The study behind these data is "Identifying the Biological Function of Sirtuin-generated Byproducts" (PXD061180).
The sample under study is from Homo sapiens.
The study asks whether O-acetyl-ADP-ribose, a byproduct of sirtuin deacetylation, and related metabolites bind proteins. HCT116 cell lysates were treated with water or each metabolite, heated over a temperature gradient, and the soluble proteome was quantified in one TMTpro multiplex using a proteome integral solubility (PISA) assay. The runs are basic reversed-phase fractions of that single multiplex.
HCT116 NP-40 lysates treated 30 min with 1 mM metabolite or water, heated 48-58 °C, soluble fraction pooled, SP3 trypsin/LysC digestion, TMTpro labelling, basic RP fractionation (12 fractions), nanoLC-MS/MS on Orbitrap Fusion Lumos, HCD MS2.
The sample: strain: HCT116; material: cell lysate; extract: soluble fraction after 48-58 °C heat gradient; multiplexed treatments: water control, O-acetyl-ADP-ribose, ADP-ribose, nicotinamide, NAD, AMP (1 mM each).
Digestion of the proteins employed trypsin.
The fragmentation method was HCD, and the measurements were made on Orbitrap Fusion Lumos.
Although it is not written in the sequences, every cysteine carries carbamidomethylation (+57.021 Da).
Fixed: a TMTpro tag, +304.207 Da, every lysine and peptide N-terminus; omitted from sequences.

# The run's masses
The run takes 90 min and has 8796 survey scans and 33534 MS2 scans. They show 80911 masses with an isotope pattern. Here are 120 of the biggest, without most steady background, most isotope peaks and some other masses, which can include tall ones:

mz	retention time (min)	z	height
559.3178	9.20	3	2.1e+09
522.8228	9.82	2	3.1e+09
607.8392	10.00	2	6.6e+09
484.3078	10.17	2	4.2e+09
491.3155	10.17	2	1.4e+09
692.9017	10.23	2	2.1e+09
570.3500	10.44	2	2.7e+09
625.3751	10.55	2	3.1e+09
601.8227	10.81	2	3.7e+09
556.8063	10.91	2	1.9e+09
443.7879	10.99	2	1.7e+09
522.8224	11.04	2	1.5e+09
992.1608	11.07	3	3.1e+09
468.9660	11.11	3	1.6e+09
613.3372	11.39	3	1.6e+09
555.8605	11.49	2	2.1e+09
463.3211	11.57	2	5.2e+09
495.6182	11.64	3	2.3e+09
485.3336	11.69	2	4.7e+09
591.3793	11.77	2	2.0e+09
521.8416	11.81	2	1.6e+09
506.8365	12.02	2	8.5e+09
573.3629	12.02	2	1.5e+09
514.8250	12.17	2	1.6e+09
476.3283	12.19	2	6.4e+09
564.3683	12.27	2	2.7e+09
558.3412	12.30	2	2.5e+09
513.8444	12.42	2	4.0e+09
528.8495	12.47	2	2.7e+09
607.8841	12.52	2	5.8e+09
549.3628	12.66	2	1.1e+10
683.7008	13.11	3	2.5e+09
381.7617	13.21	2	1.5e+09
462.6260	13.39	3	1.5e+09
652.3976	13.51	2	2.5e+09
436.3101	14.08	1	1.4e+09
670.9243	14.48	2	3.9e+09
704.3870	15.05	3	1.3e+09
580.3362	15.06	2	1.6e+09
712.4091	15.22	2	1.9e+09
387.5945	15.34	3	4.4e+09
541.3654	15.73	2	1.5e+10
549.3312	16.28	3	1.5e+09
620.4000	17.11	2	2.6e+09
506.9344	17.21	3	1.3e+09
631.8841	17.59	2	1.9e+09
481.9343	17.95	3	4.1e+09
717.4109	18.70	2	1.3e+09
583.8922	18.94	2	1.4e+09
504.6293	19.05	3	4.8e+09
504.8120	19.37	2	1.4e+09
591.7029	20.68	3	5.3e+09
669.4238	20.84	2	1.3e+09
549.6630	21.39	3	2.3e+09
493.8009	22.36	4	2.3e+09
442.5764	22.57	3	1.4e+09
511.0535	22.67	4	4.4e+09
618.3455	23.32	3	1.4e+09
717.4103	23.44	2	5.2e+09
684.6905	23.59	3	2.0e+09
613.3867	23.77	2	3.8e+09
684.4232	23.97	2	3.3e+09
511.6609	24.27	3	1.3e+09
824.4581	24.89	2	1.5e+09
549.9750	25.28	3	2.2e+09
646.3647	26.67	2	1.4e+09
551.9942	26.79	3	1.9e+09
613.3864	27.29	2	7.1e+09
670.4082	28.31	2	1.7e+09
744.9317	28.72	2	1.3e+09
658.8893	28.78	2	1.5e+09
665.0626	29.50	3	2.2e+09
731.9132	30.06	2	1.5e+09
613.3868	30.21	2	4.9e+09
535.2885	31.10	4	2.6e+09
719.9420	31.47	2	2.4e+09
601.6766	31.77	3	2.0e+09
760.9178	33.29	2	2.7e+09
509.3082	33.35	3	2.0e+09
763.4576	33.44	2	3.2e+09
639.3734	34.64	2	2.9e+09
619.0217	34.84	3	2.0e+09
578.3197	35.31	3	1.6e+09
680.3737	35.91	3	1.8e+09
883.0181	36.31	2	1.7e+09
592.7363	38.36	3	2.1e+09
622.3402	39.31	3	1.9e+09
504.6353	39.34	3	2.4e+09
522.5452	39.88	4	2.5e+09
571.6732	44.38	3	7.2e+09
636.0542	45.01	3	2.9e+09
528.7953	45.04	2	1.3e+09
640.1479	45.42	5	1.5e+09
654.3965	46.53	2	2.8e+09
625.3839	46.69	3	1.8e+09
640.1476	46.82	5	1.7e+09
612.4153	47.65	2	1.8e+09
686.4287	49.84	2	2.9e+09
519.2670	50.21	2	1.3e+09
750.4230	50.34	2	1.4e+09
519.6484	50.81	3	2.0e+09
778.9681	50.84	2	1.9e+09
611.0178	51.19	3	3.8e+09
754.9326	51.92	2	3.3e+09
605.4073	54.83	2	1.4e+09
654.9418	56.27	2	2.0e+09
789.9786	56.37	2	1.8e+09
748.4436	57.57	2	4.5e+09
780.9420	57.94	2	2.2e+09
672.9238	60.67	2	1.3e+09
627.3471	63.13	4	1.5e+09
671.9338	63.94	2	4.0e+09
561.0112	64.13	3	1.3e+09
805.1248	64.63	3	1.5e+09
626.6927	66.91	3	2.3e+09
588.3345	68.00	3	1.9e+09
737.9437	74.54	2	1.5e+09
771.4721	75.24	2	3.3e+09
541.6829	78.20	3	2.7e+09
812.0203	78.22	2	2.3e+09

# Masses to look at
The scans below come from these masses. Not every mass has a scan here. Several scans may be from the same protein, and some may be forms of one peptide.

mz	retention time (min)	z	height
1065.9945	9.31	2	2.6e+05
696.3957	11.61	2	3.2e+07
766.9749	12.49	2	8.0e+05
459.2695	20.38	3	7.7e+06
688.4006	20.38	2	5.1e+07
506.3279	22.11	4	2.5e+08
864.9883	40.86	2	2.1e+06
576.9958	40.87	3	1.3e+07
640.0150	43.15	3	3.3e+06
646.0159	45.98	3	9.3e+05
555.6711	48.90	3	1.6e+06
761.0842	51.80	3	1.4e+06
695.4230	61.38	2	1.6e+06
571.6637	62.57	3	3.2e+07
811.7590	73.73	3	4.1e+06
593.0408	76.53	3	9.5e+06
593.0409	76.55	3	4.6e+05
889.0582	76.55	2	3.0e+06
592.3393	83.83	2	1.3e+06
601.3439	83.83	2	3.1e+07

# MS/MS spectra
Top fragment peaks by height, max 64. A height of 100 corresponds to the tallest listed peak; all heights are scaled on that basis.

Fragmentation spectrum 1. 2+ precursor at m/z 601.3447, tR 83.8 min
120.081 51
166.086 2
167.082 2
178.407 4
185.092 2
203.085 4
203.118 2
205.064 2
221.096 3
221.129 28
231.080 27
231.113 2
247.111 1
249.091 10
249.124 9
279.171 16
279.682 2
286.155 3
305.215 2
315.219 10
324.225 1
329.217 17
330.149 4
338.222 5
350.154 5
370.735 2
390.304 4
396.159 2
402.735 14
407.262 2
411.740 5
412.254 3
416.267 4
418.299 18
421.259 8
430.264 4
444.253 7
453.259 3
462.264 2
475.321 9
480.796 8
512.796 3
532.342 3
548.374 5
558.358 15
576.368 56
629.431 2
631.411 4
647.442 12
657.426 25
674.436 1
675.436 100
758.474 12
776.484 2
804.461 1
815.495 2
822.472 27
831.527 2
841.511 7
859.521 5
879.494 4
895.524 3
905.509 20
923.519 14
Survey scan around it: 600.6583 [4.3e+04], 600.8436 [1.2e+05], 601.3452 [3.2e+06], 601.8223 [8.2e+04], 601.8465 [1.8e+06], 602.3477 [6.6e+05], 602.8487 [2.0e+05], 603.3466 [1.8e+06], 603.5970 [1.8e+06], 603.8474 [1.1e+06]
Likeliest peptide: IGTVM[Oxidation]TFL
Certainty: high
From: D-dopachrome decarboxylase (DDT, P30046)
What each peak is:
- 279.171: y2
- 418.299: b1
- 475.321: b2
- 576.368: b3
- 675.436: b4
- 822.472: b5
- 923.519: b6
- 558.358: b3-H2O
- 657.426: b4-H2O
- 758.474: b5-CH4SO
- 804.461: b5-H2O
- 859.521: b6-CH4SO
- 905.509: b6-H2O
- 390.304: a1
- 548.374: a3
- 647.442: a4
- 895.524: a6
- 221.096: internal M[Oxidation]T-CO
- 221.129: internal TF-CO
- 231.080: internal M[Oxidation]T-H2O
- 231.113: internal TF-H2O
- 247.111: internal VM[Oxidation]
- 249.091: internal M[Oxidation]T
- 249.124: internal TF
- 396.159: internal M[Oxidation]TF
- 120.081: Imm-F
- 305.215: intact tag

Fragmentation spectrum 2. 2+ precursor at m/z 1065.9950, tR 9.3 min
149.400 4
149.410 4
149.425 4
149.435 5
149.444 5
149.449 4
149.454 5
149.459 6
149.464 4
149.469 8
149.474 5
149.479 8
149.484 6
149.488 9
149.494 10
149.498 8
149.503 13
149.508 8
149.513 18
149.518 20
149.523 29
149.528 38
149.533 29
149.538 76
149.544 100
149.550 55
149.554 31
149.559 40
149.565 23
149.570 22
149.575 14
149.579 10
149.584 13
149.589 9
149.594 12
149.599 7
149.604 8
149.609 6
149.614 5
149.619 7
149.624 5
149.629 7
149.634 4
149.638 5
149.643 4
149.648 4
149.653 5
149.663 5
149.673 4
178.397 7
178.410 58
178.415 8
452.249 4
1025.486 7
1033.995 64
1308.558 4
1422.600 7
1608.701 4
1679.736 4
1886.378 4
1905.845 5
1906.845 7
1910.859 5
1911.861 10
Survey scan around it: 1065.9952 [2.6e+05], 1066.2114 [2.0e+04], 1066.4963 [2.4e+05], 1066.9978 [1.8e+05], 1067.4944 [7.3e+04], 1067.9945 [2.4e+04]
Likeliest peptide: M[Oxidation]ASVNGSSQNCVSGQER
Certainty: fairly high
From: Exportin-6 (XPO6, Q96QU8)
What each peak is:
- 1308.558: y12
- 1422.600: y13
- 1608.701: y15
- 1679.736: y16
- 452.249: b1
- 1033.995: p-CH4SO++

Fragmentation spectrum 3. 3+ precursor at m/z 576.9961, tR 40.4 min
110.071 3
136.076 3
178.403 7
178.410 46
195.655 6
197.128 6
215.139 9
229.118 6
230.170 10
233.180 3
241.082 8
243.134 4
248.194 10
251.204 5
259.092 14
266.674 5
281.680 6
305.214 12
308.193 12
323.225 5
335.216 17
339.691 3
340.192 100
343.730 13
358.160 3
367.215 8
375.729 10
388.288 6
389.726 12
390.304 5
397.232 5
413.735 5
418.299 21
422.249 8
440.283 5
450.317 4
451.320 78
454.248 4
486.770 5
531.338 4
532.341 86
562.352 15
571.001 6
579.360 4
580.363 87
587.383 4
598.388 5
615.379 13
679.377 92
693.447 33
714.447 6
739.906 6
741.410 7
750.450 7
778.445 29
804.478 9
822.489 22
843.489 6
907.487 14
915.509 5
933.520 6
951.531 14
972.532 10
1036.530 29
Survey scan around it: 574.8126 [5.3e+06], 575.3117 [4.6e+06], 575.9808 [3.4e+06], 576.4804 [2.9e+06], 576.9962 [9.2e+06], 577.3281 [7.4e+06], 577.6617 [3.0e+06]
Likeliest peptide: INM[Oxidation]VEELEK
Certainty: high
From: Lysine--tRNA ligase (KARS1, Q15046)
What each peak is:
- 451.320: y1
- 580.363: y2
- 693.447: y3
- 822.489: y4
- 951.531: y5
- 418.299: b1
- 532.341: b2
- 679.377: b3
- 778.445: b4
- 907.487: b5
- 1036.530: b6
- 562.352: y2-H2O
- 281.680: y2-H2O++
- 804.478: y4-H2O
- 933.520: y5-H2O
- 615.379: b3-CH4SO
- 714.447: b4-CH4SO
- 843.489: b5-CH4SO
- 972.532: b6-CH4SO
- 390.304: a1
- 750.450: a4
- 215.139: internal EL-CO
- 229.118: internal VE
- 241.082: internal EE-H2O
- 243.134: internal EL
- 259.092: internal EE
- 358.160: internal VEE
- 305.214: intact tag

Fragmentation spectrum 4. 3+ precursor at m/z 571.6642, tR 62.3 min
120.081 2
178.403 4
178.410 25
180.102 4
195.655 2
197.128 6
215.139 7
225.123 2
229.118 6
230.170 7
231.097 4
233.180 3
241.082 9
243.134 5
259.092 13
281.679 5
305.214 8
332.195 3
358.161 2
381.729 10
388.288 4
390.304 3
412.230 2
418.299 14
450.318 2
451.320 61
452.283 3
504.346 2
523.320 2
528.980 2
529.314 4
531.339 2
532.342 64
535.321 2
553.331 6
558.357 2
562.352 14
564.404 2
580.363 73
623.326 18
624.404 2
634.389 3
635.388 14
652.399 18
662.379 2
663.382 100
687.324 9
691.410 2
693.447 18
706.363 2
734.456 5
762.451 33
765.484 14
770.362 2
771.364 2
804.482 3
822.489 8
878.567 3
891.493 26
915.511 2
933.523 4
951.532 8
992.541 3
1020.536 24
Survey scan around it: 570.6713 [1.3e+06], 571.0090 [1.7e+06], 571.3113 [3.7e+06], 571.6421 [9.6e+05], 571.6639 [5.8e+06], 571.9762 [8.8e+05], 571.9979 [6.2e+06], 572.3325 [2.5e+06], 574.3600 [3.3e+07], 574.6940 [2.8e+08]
Compared with scan 3, the neutral mass is about 16.00 Da lighter. Recurring here: scan 3's b1, b2, y1, y2, y3, y4 and y5. Moved by the same mass: scan 3's b3 to 663.382, b4 to 762.451, b5 to 891.493, b6 to 1020.536.
Likeliest peptide: INMVEELEK
Certainty: high
From: Lysine--tRNA ligase (KARS1, Q15046)
What each peak is:
- 451.320: y1
- 580.363: y2
- 693.447: y3
- 822.489: y4
- 951.532: y5
- 418.299: b1
- 532.342: b2
- 663.382: b3
- 762.451: b4
- 891.493: b5
- 1020.536: b6
- 562.352: y2-H2O
- 281.679: y2-H2O++
- 804.482: y4-H2O
- 933.523: y5-H2O
- 390.304: a1
- 504.346: a2
- 635.388: a3
- 734.456: a4
- 992.541: a6
- 215.139: internal EL-CO
- 225.123: internal EL-H2O
- 229.118: internal VE
- 231.097: internal EE-CO
- 241.082: internal EE-H2O
- 243.134: internal EL
- 259.092: internal EE
- 358.161: internal VEE
- 305.214: intact tag

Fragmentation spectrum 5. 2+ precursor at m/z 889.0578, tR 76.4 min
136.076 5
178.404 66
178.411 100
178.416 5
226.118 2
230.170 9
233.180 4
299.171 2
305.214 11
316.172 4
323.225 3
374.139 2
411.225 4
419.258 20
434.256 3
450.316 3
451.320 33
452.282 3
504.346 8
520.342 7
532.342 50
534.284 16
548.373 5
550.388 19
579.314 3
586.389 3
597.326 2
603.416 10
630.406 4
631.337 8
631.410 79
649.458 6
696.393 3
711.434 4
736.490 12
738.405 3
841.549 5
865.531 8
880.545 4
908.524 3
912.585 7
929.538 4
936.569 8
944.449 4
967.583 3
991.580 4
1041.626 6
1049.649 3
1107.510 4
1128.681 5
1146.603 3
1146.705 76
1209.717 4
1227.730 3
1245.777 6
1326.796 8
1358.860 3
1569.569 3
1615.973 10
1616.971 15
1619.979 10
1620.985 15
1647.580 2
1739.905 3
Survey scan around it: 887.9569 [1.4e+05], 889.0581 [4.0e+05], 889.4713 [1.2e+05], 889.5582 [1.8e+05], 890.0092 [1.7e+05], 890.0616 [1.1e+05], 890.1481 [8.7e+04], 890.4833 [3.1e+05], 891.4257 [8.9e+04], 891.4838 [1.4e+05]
Likeliest peptide: NLVPLAESVVK
Certainty: high
From: Thymidine kinase, cytosolic (TK1, P04183)
What each peak is:
- 451.320: y1
- 550.388: y2
- 649.458: y3
- 736.490: y4
- 865.531: y5
- 936.569: y6
- 1049.649: y7
- 1146.705: y8
- 1245.777: y9
- 1358.860: y10
- 419.258: b1
- 532.342: b2
- 631.410: b3
- 841.549: b5
- 912.585: b6
- 1041.626: b7
- 1227.730: b9
- 1326.796: b10
- 711.434: b4-NH3
- 1209.717: b9-H2O
- 504.346: a2
- 603.416: a3
- 880.545: p-NH3++
- 411.225: internal PLAE
- 597.326: internal PLAESV
- 305.214: intact tag

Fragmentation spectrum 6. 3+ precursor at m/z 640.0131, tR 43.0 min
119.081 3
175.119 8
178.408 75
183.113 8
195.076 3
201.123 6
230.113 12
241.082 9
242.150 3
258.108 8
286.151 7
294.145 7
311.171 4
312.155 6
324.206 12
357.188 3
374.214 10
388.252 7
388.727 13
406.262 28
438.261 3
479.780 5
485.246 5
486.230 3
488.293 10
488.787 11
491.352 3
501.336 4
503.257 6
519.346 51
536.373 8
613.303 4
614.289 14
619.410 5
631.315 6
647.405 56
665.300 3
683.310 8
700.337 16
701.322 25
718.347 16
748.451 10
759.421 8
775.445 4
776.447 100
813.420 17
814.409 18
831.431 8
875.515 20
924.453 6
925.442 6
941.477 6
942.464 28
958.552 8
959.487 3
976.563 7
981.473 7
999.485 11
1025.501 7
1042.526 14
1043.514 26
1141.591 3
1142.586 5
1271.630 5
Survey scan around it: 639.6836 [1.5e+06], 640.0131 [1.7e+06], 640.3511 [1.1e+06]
Likeliest peptide: not identified

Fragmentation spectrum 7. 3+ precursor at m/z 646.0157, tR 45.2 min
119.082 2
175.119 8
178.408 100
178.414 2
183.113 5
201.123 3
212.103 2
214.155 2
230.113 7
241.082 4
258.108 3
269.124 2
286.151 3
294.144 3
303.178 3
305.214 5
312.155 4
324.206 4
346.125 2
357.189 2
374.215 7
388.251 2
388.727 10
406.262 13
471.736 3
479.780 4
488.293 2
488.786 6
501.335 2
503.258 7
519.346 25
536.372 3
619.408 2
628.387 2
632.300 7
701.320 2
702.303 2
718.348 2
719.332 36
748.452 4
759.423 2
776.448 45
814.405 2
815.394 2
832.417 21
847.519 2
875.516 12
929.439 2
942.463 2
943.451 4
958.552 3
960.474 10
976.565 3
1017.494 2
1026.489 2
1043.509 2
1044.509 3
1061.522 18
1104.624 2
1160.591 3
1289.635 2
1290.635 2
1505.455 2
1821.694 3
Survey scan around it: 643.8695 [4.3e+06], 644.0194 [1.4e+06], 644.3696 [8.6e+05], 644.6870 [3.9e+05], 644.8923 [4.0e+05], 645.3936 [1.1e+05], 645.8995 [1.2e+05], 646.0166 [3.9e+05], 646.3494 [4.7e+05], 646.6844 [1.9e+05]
Likeliest peptide: TLQEVTQLSQ[Deamidated]EAQR
Certainty: high
From: Trifunctional enzyme subunit alpha, mitochondrial (HADHA, P40939)
What each peak is:
- 175.119: y1
- 303.178: y2
- 374.215: y3
- 503.258: y4
- 632.300: y5
- 719.332: y6
- 832.417: y7
- 960.474: y8
- 1061.522: y9
- 1160.591: y10
- 1289.635: y11
- 406.262: b1
- 519.346: b2
- 776.448: b4
- 875.516: b5
- 976.565: b6
- 1104.624: b7
- 286.151: y2-NH3
- 357.189: y3-NH3
- 701.320: y6-H2O
- 702.303: y6-NH3
- 814.405: y7-H2O
- 815.394: y7-NH3
- 942.463: y8-H2O
- 943.451: y8-NH3
- 471.736: y8-H2O++
- 1043.509: y9-H2O
- 501.335: b2-H2O
- 759.423: b4-NH3
- 958.552: b6-H2O
- 619.408: a3
- 748.452: a4
- 847.519: a5
- 183.113: internal VT-H2O
- 201.123: internal VT
- 212.103: internal TQ-H2O
- 230.113: internal TQ
- 258.108: internal QE
- 346.125: internal SQ[Deamidated]E
- 305.214: intact tag
- 1290.635: y11 M+1

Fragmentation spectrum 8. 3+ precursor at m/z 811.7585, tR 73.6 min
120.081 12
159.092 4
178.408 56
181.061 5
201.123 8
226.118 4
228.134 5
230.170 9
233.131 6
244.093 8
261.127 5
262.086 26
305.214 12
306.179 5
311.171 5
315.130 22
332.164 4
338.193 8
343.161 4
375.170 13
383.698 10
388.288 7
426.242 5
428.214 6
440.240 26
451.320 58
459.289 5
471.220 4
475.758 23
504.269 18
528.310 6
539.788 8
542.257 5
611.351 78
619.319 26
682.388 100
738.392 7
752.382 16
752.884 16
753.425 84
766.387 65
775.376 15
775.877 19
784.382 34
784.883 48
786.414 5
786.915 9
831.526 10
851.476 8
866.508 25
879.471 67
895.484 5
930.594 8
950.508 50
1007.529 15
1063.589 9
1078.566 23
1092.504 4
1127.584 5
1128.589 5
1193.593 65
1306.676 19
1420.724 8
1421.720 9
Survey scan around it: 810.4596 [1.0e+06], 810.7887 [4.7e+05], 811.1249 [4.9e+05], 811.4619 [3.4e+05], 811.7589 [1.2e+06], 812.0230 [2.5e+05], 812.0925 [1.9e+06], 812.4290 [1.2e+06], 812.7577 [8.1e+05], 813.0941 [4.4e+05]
Likeliest peptide: PGCFIAGADINM[Oxidation]LAACK
Certainty: high
From: Trifunctional enzyme subunit alpha, mitochondrial (HADHA, P40939)
What each peak is:
- 451.320: y1
- 611.351: y2
- 306.179: y2++
- 682.388: y3
- 753.425: y4
- 866.508: y5
- 1127.584: y7
- 459.289: b2
- 619.319: b3
- 766.387: b4
- 879.471: b5
- 950.508: b6
- 1007.529: b7
- 1078.566: b8
- 1193.593: b9
- 1306.676: b10
- 1420.724: b11
- 1063.589: y7-CH4SO
- 738.392: a4
- 851.476: a5
- 228.134: internal IN
- 233.131: internal M[Oxidation]L-CO
- 244.093: internal GAD
- 261.127: internal M[Oxidation]L
- 262.086: internal NM[Oxidation]
- 315.130: internal AGAD
- 332.164: internal M[Oxidation]LA
- 343.161: internal DIN
- 375.170: internal INM[Oxidation]
- 120.081: Imm-F
- 305.214: intact tag
- 1128.589: y7 M+1
- 1421.720: b11 M+1

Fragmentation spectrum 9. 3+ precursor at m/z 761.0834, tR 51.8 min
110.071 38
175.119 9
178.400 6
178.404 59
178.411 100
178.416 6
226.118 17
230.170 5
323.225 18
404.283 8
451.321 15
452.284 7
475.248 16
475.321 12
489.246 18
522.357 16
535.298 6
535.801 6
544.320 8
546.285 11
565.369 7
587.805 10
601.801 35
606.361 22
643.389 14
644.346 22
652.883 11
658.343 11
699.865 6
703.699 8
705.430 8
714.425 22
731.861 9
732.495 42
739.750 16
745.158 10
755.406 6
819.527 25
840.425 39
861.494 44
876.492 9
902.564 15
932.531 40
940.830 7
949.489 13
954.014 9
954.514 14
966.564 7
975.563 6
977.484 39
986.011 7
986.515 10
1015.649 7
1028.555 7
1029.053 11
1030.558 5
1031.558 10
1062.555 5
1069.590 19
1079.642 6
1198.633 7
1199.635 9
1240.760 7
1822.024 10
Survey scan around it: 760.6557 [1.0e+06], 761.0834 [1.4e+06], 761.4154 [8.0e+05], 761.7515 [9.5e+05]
Likeliest peptide: FICDHPQIM[Oxidation]SPLAK
Certainty: high
From: Lysine--tRNA ligase (KARS1, Q15046)
What each peak is:
- 451.321: y1
- 522.357: y2
- 732.495: y4
- 819.527: y5
- 966.564: y6
- 1079.642: y7
- 652.883: y9++
- 452.284: b1
- 565.369: b2
- 840.425: b4
- 977.484: b5
- 489.246: b5++
- 601.801: b7++
- 658.343: b8++
- 731.861: b9++
- 902.564: y6-CH4SO
- 1015.649: y7-CH4SO
- 1240.760: y9-CH4SO
- 949.489: a5
- 739.750: p-CH4SO+++
- 755.406: p-NH3+++
- 110.071: Imm-H

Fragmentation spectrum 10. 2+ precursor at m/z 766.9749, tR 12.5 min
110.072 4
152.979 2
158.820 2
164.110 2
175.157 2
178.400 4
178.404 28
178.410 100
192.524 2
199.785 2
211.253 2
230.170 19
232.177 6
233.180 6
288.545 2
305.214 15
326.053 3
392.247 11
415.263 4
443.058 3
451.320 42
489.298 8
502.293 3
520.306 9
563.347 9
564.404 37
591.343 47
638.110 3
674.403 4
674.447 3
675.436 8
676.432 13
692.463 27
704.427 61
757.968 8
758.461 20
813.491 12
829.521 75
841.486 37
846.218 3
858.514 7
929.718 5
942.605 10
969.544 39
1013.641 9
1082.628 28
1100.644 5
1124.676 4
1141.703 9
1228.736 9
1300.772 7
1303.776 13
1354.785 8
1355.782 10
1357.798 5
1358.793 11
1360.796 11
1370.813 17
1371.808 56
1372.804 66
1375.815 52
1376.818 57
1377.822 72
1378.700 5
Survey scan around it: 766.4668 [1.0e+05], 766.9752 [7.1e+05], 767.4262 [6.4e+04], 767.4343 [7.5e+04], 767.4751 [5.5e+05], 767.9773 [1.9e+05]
Likeliest peptide: SQAIHQLK
Certainty: high
From: Lysine--tRNA ligase (KARS1, Q15046)
What each peak is:
- 451.320: y1
- 564.404: y2
- 692.463: y3
- 829.521: y4
- 415.263: y4++
- 942.605: y5
- 1013.641: y6
- 1141.703: y7
- 392.247: b1
- 520.306: b2
- 591.343: b3
- 704.427: b4
- 841.486: b5
- 969.544: b6
- 1082.628: b7
- 674.447: y3-H2O
- 675.436: y3-NH3
- 1124.676: y7-NH3
- 502.293: b2-H2O
- 563.347: a3
- 676.432: a4
- 813.491: a5
- 757.968: p-H2O++
- 758.461: p-NH3++
- 110.072: Imm-H
- 305.214: intact tag

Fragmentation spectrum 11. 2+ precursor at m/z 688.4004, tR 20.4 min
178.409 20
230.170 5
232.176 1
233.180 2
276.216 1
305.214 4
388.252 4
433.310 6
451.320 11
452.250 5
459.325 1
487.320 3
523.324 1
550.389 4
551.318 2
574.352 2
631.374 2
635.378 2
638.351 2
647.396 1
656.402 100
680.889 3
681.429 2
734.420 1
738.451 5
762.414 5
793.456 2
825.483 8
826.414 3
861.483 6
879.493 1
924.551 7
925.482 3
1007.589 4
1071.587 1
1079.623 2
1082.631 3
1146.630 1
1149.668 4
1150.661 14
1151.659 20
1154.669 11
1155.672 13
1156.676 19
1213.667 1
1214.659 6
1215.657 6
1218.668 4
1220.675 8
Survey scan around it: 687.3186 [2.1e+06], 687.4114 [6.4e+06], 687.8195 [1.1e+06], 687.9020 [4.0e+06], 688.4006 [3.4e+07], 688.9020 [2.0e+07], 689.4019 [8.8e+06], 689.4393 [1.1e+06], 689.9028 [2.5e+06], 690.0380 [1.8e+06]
Likeliest peptide: M[Oxidation]VSGMVK
Certainty: high
From: Lysine--tRNA ligase (KARS1, Q15046)
What each peak is:
- 451.320: y1
- 550.389: y2
- 681.429: y3
- 738.451: y4
- 825.483: y5
- 924.551: y6
- 452.250: b1
- 551.318: b2
- 638.351: b3
- 826.414: b5
- 925.482: b6
- 433.310: y1-H2O
- 487.320: b2-CH4SO
- 574.352: b3-CH4SO
- 631.374: b4-CH4SO
- 762.414: b5-CH4SO
- 861.483: b6-CH4SO
- 523.324: a2
- 656.402: p-CH4SO++
- 305.214: intact tag

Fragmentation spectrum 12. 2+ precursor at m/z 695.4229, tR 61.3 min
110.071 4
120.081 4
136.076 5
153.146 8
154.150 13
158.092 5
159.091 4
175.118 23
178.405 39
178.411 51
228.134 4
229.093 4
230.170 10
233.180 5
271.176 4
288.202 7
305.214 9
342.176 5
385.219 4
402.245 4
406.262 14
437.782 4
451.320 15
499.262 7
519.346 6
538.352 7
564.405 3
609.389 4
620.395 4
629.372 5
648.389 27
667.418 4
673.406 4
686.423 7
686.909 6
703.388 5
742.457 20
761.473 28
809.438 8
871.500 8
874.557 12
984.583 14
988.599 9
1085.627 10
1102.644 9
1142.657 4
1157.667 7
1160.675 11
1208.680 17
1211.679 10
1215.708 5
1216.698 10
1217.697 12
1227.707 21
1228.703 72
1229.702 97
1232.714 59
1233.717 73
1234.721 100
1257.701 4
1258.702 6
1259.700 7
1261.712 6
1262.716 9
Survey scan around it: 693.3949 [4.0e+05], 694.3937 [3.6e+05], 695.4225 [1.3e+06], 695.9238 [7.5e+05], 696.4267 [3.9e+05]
Likeliest peptide: TLELLNNIR
Certainty: high
From: PH domain leucine-rich repeat-containing protein phosphatase 1 (PHLPP1, O60346)
What each peak is:
- 175.118: y1
- 288.202: y2
- 402.245: y3
- 629.372: y5
- 742.457: y6
- 871.500: y7
- 984.583: y8
- 406.262: b1
- 519.346: b2
- 648.389: b3
- 761.473: b4
- 874.557: b5
- 988.599: b6
- 1102.644: b7
- 158.092: y1-NH3
- 271.176: y2-NH3
- 385.219: y3-NH3
- 499.262: y4-NH3
- 620.395: a3
- 686.423: p-H2O++
- 686.909: p-NH3++
- 342.176: internal LNN
- 305.214: intact tag

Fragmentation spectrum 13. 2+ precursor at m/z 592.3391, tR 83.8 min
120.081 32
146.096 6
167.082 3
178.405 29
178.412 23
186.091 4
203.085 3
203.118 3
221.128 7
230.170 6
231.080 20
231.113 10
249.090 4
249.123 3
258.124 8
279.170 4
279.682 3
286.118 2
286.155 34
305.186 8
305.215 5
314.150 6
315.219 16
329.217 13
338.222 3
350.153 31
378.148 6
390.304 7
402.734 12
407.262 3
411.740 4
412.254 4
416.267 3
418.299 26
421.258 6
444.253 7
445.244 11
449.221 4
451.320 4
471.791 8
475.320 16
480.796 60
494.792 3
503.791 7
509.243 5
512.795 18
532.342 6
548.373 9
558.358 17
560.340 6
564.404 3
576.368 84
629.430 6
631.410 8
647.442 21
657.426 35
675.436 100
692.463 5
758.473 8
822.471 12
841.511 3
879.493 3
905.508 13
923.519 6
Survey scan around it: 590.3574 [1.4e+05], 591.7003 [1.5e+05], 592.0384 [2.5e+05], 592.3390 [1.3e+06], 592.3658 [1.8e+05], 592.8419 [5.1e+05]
Relative to scan 1, this peptide measures about 18.01 Da lighter. Shared peaks include that scan's b1, b2, b3, b4, b5 and y2. Shifted by that mass: that scan's b6 to 905.508.
Likeliest peptide: IGTVM[Oxidation]T[Dehydrated]FL
Certainty: medium
From: D-dopachrome decarboxylase (DDT, P30046), if the peptide is right
What each peak is:
- 279.170: y2
- 509.243: y4
- 418.299: b1
- 475.320: b2
- 576.368: b3
- 675.436: b4
- 822.471: b5
- 905.508: b6
- 445.244: y4-CH4SO
- 558.358: b3-H2O
- 657.426: b4-H2O
- 758.473: b5-CH4SO
- 841.511: b6-CH4SO
- 390.304: a1
- 548.373: a3
- 647.442: a4
- 560.340: p-CH4SO++
- 203.085: internal M[Oxidation]T[Dehydrated]-CO
- 203.118: internal T[Dehydrated]F-CO
- 231.080: internal M[Oxidation]T[Dehydrated]
- 231.113: internal T[Dehydrated]F
- 378.148: internal M[Oxidation]T[Dehydrated]F
- 120.081: Imm-F
- 305.215: intact tag

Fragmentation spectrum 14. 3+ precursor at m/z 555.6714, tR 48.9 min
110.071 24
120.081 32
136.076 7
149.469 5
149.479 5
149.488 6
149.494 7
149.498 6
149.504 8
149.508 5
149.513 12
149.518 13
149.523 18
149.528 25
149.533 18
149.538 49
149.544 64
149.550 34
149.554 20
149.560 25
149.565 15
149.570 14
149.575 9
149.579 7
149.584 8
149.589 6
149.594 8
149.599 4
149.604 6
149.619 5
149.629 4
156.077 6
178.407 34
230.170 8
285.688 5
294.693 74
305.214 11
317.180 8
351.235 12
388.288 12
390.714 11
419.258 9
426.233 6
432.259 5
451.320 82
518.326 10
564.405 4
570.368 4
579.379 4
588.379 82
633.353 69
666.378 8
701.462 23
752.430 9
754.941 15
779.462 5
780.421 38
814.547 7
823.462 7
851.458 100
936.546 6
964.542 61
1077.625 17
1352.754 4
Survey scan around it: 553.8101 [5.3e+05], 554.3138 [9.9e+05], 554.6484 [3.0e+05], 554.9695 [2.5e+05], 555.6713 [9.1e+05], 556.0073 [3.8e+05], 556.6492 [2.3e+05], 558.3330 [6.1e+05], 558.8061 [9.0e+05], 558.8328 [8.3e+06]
Likeliest peptide: NVDFALIHK
Certainty: high
From: Ribose-phosphate pyrophosphokinase 1 (PRPS1, P60891) (or a close relative)
What each peak is:
- 451.320: y1
- 588.379: y2
- 294.693: y2++
- 701.462: y3
- 351.235: y3++
- 814.547: y4
- 419.258: b1
- 518.326: b2
- 633.353: b3
- 780.421: b4
- 851.458: b5
- 964.542: b6
- 1077.625: b7
- 570.368: y2-H2O
- 752.430: a4
- 823.462: a5
- 936.546: a6
- 110.071: Imm-H
- 120.081: Imm-F
- 305.214: intact tag

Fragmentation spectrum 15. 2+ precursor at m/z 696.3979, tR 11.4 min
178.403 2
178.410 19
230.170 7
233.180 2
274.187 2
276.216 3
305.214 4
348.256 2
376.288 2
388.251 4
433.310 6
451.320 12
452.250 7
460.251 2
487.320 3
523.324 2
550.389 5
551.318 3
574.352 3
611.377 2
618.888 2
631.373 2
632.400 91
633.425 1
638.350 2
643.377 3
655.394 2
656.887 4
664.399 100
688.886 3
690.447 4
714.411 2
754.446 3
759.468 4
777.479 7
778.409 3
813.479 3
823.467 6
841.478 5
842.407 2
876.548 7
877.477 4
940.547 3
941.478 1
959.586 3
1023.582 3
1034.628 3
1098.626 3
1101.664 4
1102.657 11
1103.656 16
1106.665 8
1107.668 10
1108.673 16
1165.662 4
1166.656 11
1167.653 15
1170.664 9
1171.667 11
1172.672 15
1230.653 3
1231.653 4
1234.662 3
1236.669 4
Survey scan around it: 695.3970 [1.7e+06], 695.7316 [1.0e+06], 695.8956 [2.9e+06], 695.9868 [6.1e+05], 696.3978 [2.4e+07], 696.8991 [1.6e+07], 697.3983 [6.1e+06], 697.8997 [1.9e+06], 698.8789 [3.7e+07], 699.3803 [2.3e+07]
Against scan 11, the neutral mass is about 16.00 Da heavier. Shared peaks include that scan's b1, b2, b3, y1 and y2. Moved by the same mass: that scan's b5 to 842.407, b6 to 941.478, y4 to 754.446, y5 to 841.478, y6 to 940.547.
Likeliest peptide: M[Oxidation]VSGM[Oxidation]VK
Certainty: fairly high
From: Lysine--tRNA ligase (KARS1, Q15046)
What each peak is:
- 451.320: y1
- 550.389: y2
- 754.446: y4
- 841.478: y5
- 940.547: y6
- 452.250: b1
- 551.318: b2
- 638.350: b3
- 842.407: b5
- 941.478: b6
- 433.310: y1-H2O
- 633.425: y3-CH4SO
- 690.447: y4-CH4SO
- 777.479: y5-CH4SO
- 823.467: y5-H2O
- 876.548: y6-CH4SO
- 487.320: b2-CH4SO
- 574.352: b3-CH4SO
- 631.373: b4-CH4SO
- 778.409: b5-CH4SO
- 877.477: b6-CH4SO
- 523.324: a2
- 664.399: p-CH4SO++
- 305.214: intact tag

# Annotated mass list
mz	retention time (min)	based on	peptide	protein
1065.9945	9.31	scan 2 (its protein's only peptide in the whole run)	M[Oxidation]ASVNGSSQNCVSGQER	XPO6 (rests on one peptide)
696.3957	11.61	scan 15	M[Oxidation]VSGM[Oxidation]VK	KARS1
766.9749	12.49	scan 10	SQAIHQLK	KARS1
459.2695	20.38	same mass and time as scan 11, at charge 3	M[Oxidation]VSGMVK	KARS1
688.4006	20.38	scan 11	M[Oxidation]VSGMVK	KARS1
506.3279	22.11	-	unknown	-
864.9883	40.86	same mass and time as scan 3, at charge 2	INM[Oxidation]VEELEK	KARS1
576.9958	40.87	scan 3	INM[Oxidation]VEELEK	KARS1
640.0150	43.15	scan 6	unknown	-
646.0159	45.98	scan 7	TLQEVTQLSQ[Deamidated]EAQR	HADHA
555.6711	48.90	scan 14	NVDFALIHK	PRPS1 (or a close relative)
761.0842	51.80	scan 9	FICDHPQIM[Oxidation]SPLAK	KARS1
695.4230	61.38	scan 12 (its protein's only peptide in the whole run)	TLELLNNIR	PHLPP1 (rests on one peptide)
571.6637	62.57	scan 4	INMVEELEK	KARS1
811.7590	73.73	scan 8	PGCFIAGADINM[Oxidation]LAACK	HADHA
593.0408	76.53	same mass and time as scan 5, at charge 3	NLVPLAESVVK	TK1
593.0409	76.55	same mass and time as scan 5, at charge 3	NLVPLAESVVK	TK1
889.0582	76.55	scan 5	NLVPLAESVVK	TK1
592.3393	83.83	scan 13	IGTVM[Oxidation]T[Dehydrated]FL (uncertain)	DDT, if the peptide is right
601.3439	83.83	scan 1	IGTVM[Oxidation]TFL	DDT

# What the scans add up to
- Scans 3, 4, 9, 10, 11 and 15: 4 peptides of Lysine--tRNA ligase (KARS1, Q15046). These scans cover residues 81-88, 357-363, 394-402 and 461-474 of its 597 residues.
- Scans 7 and 8: 2 peptides of Trifunctional enzyme subunit alpha, mitochondrial (HADHA, P40939). These scans cover residues 95-125 of its 763 residues.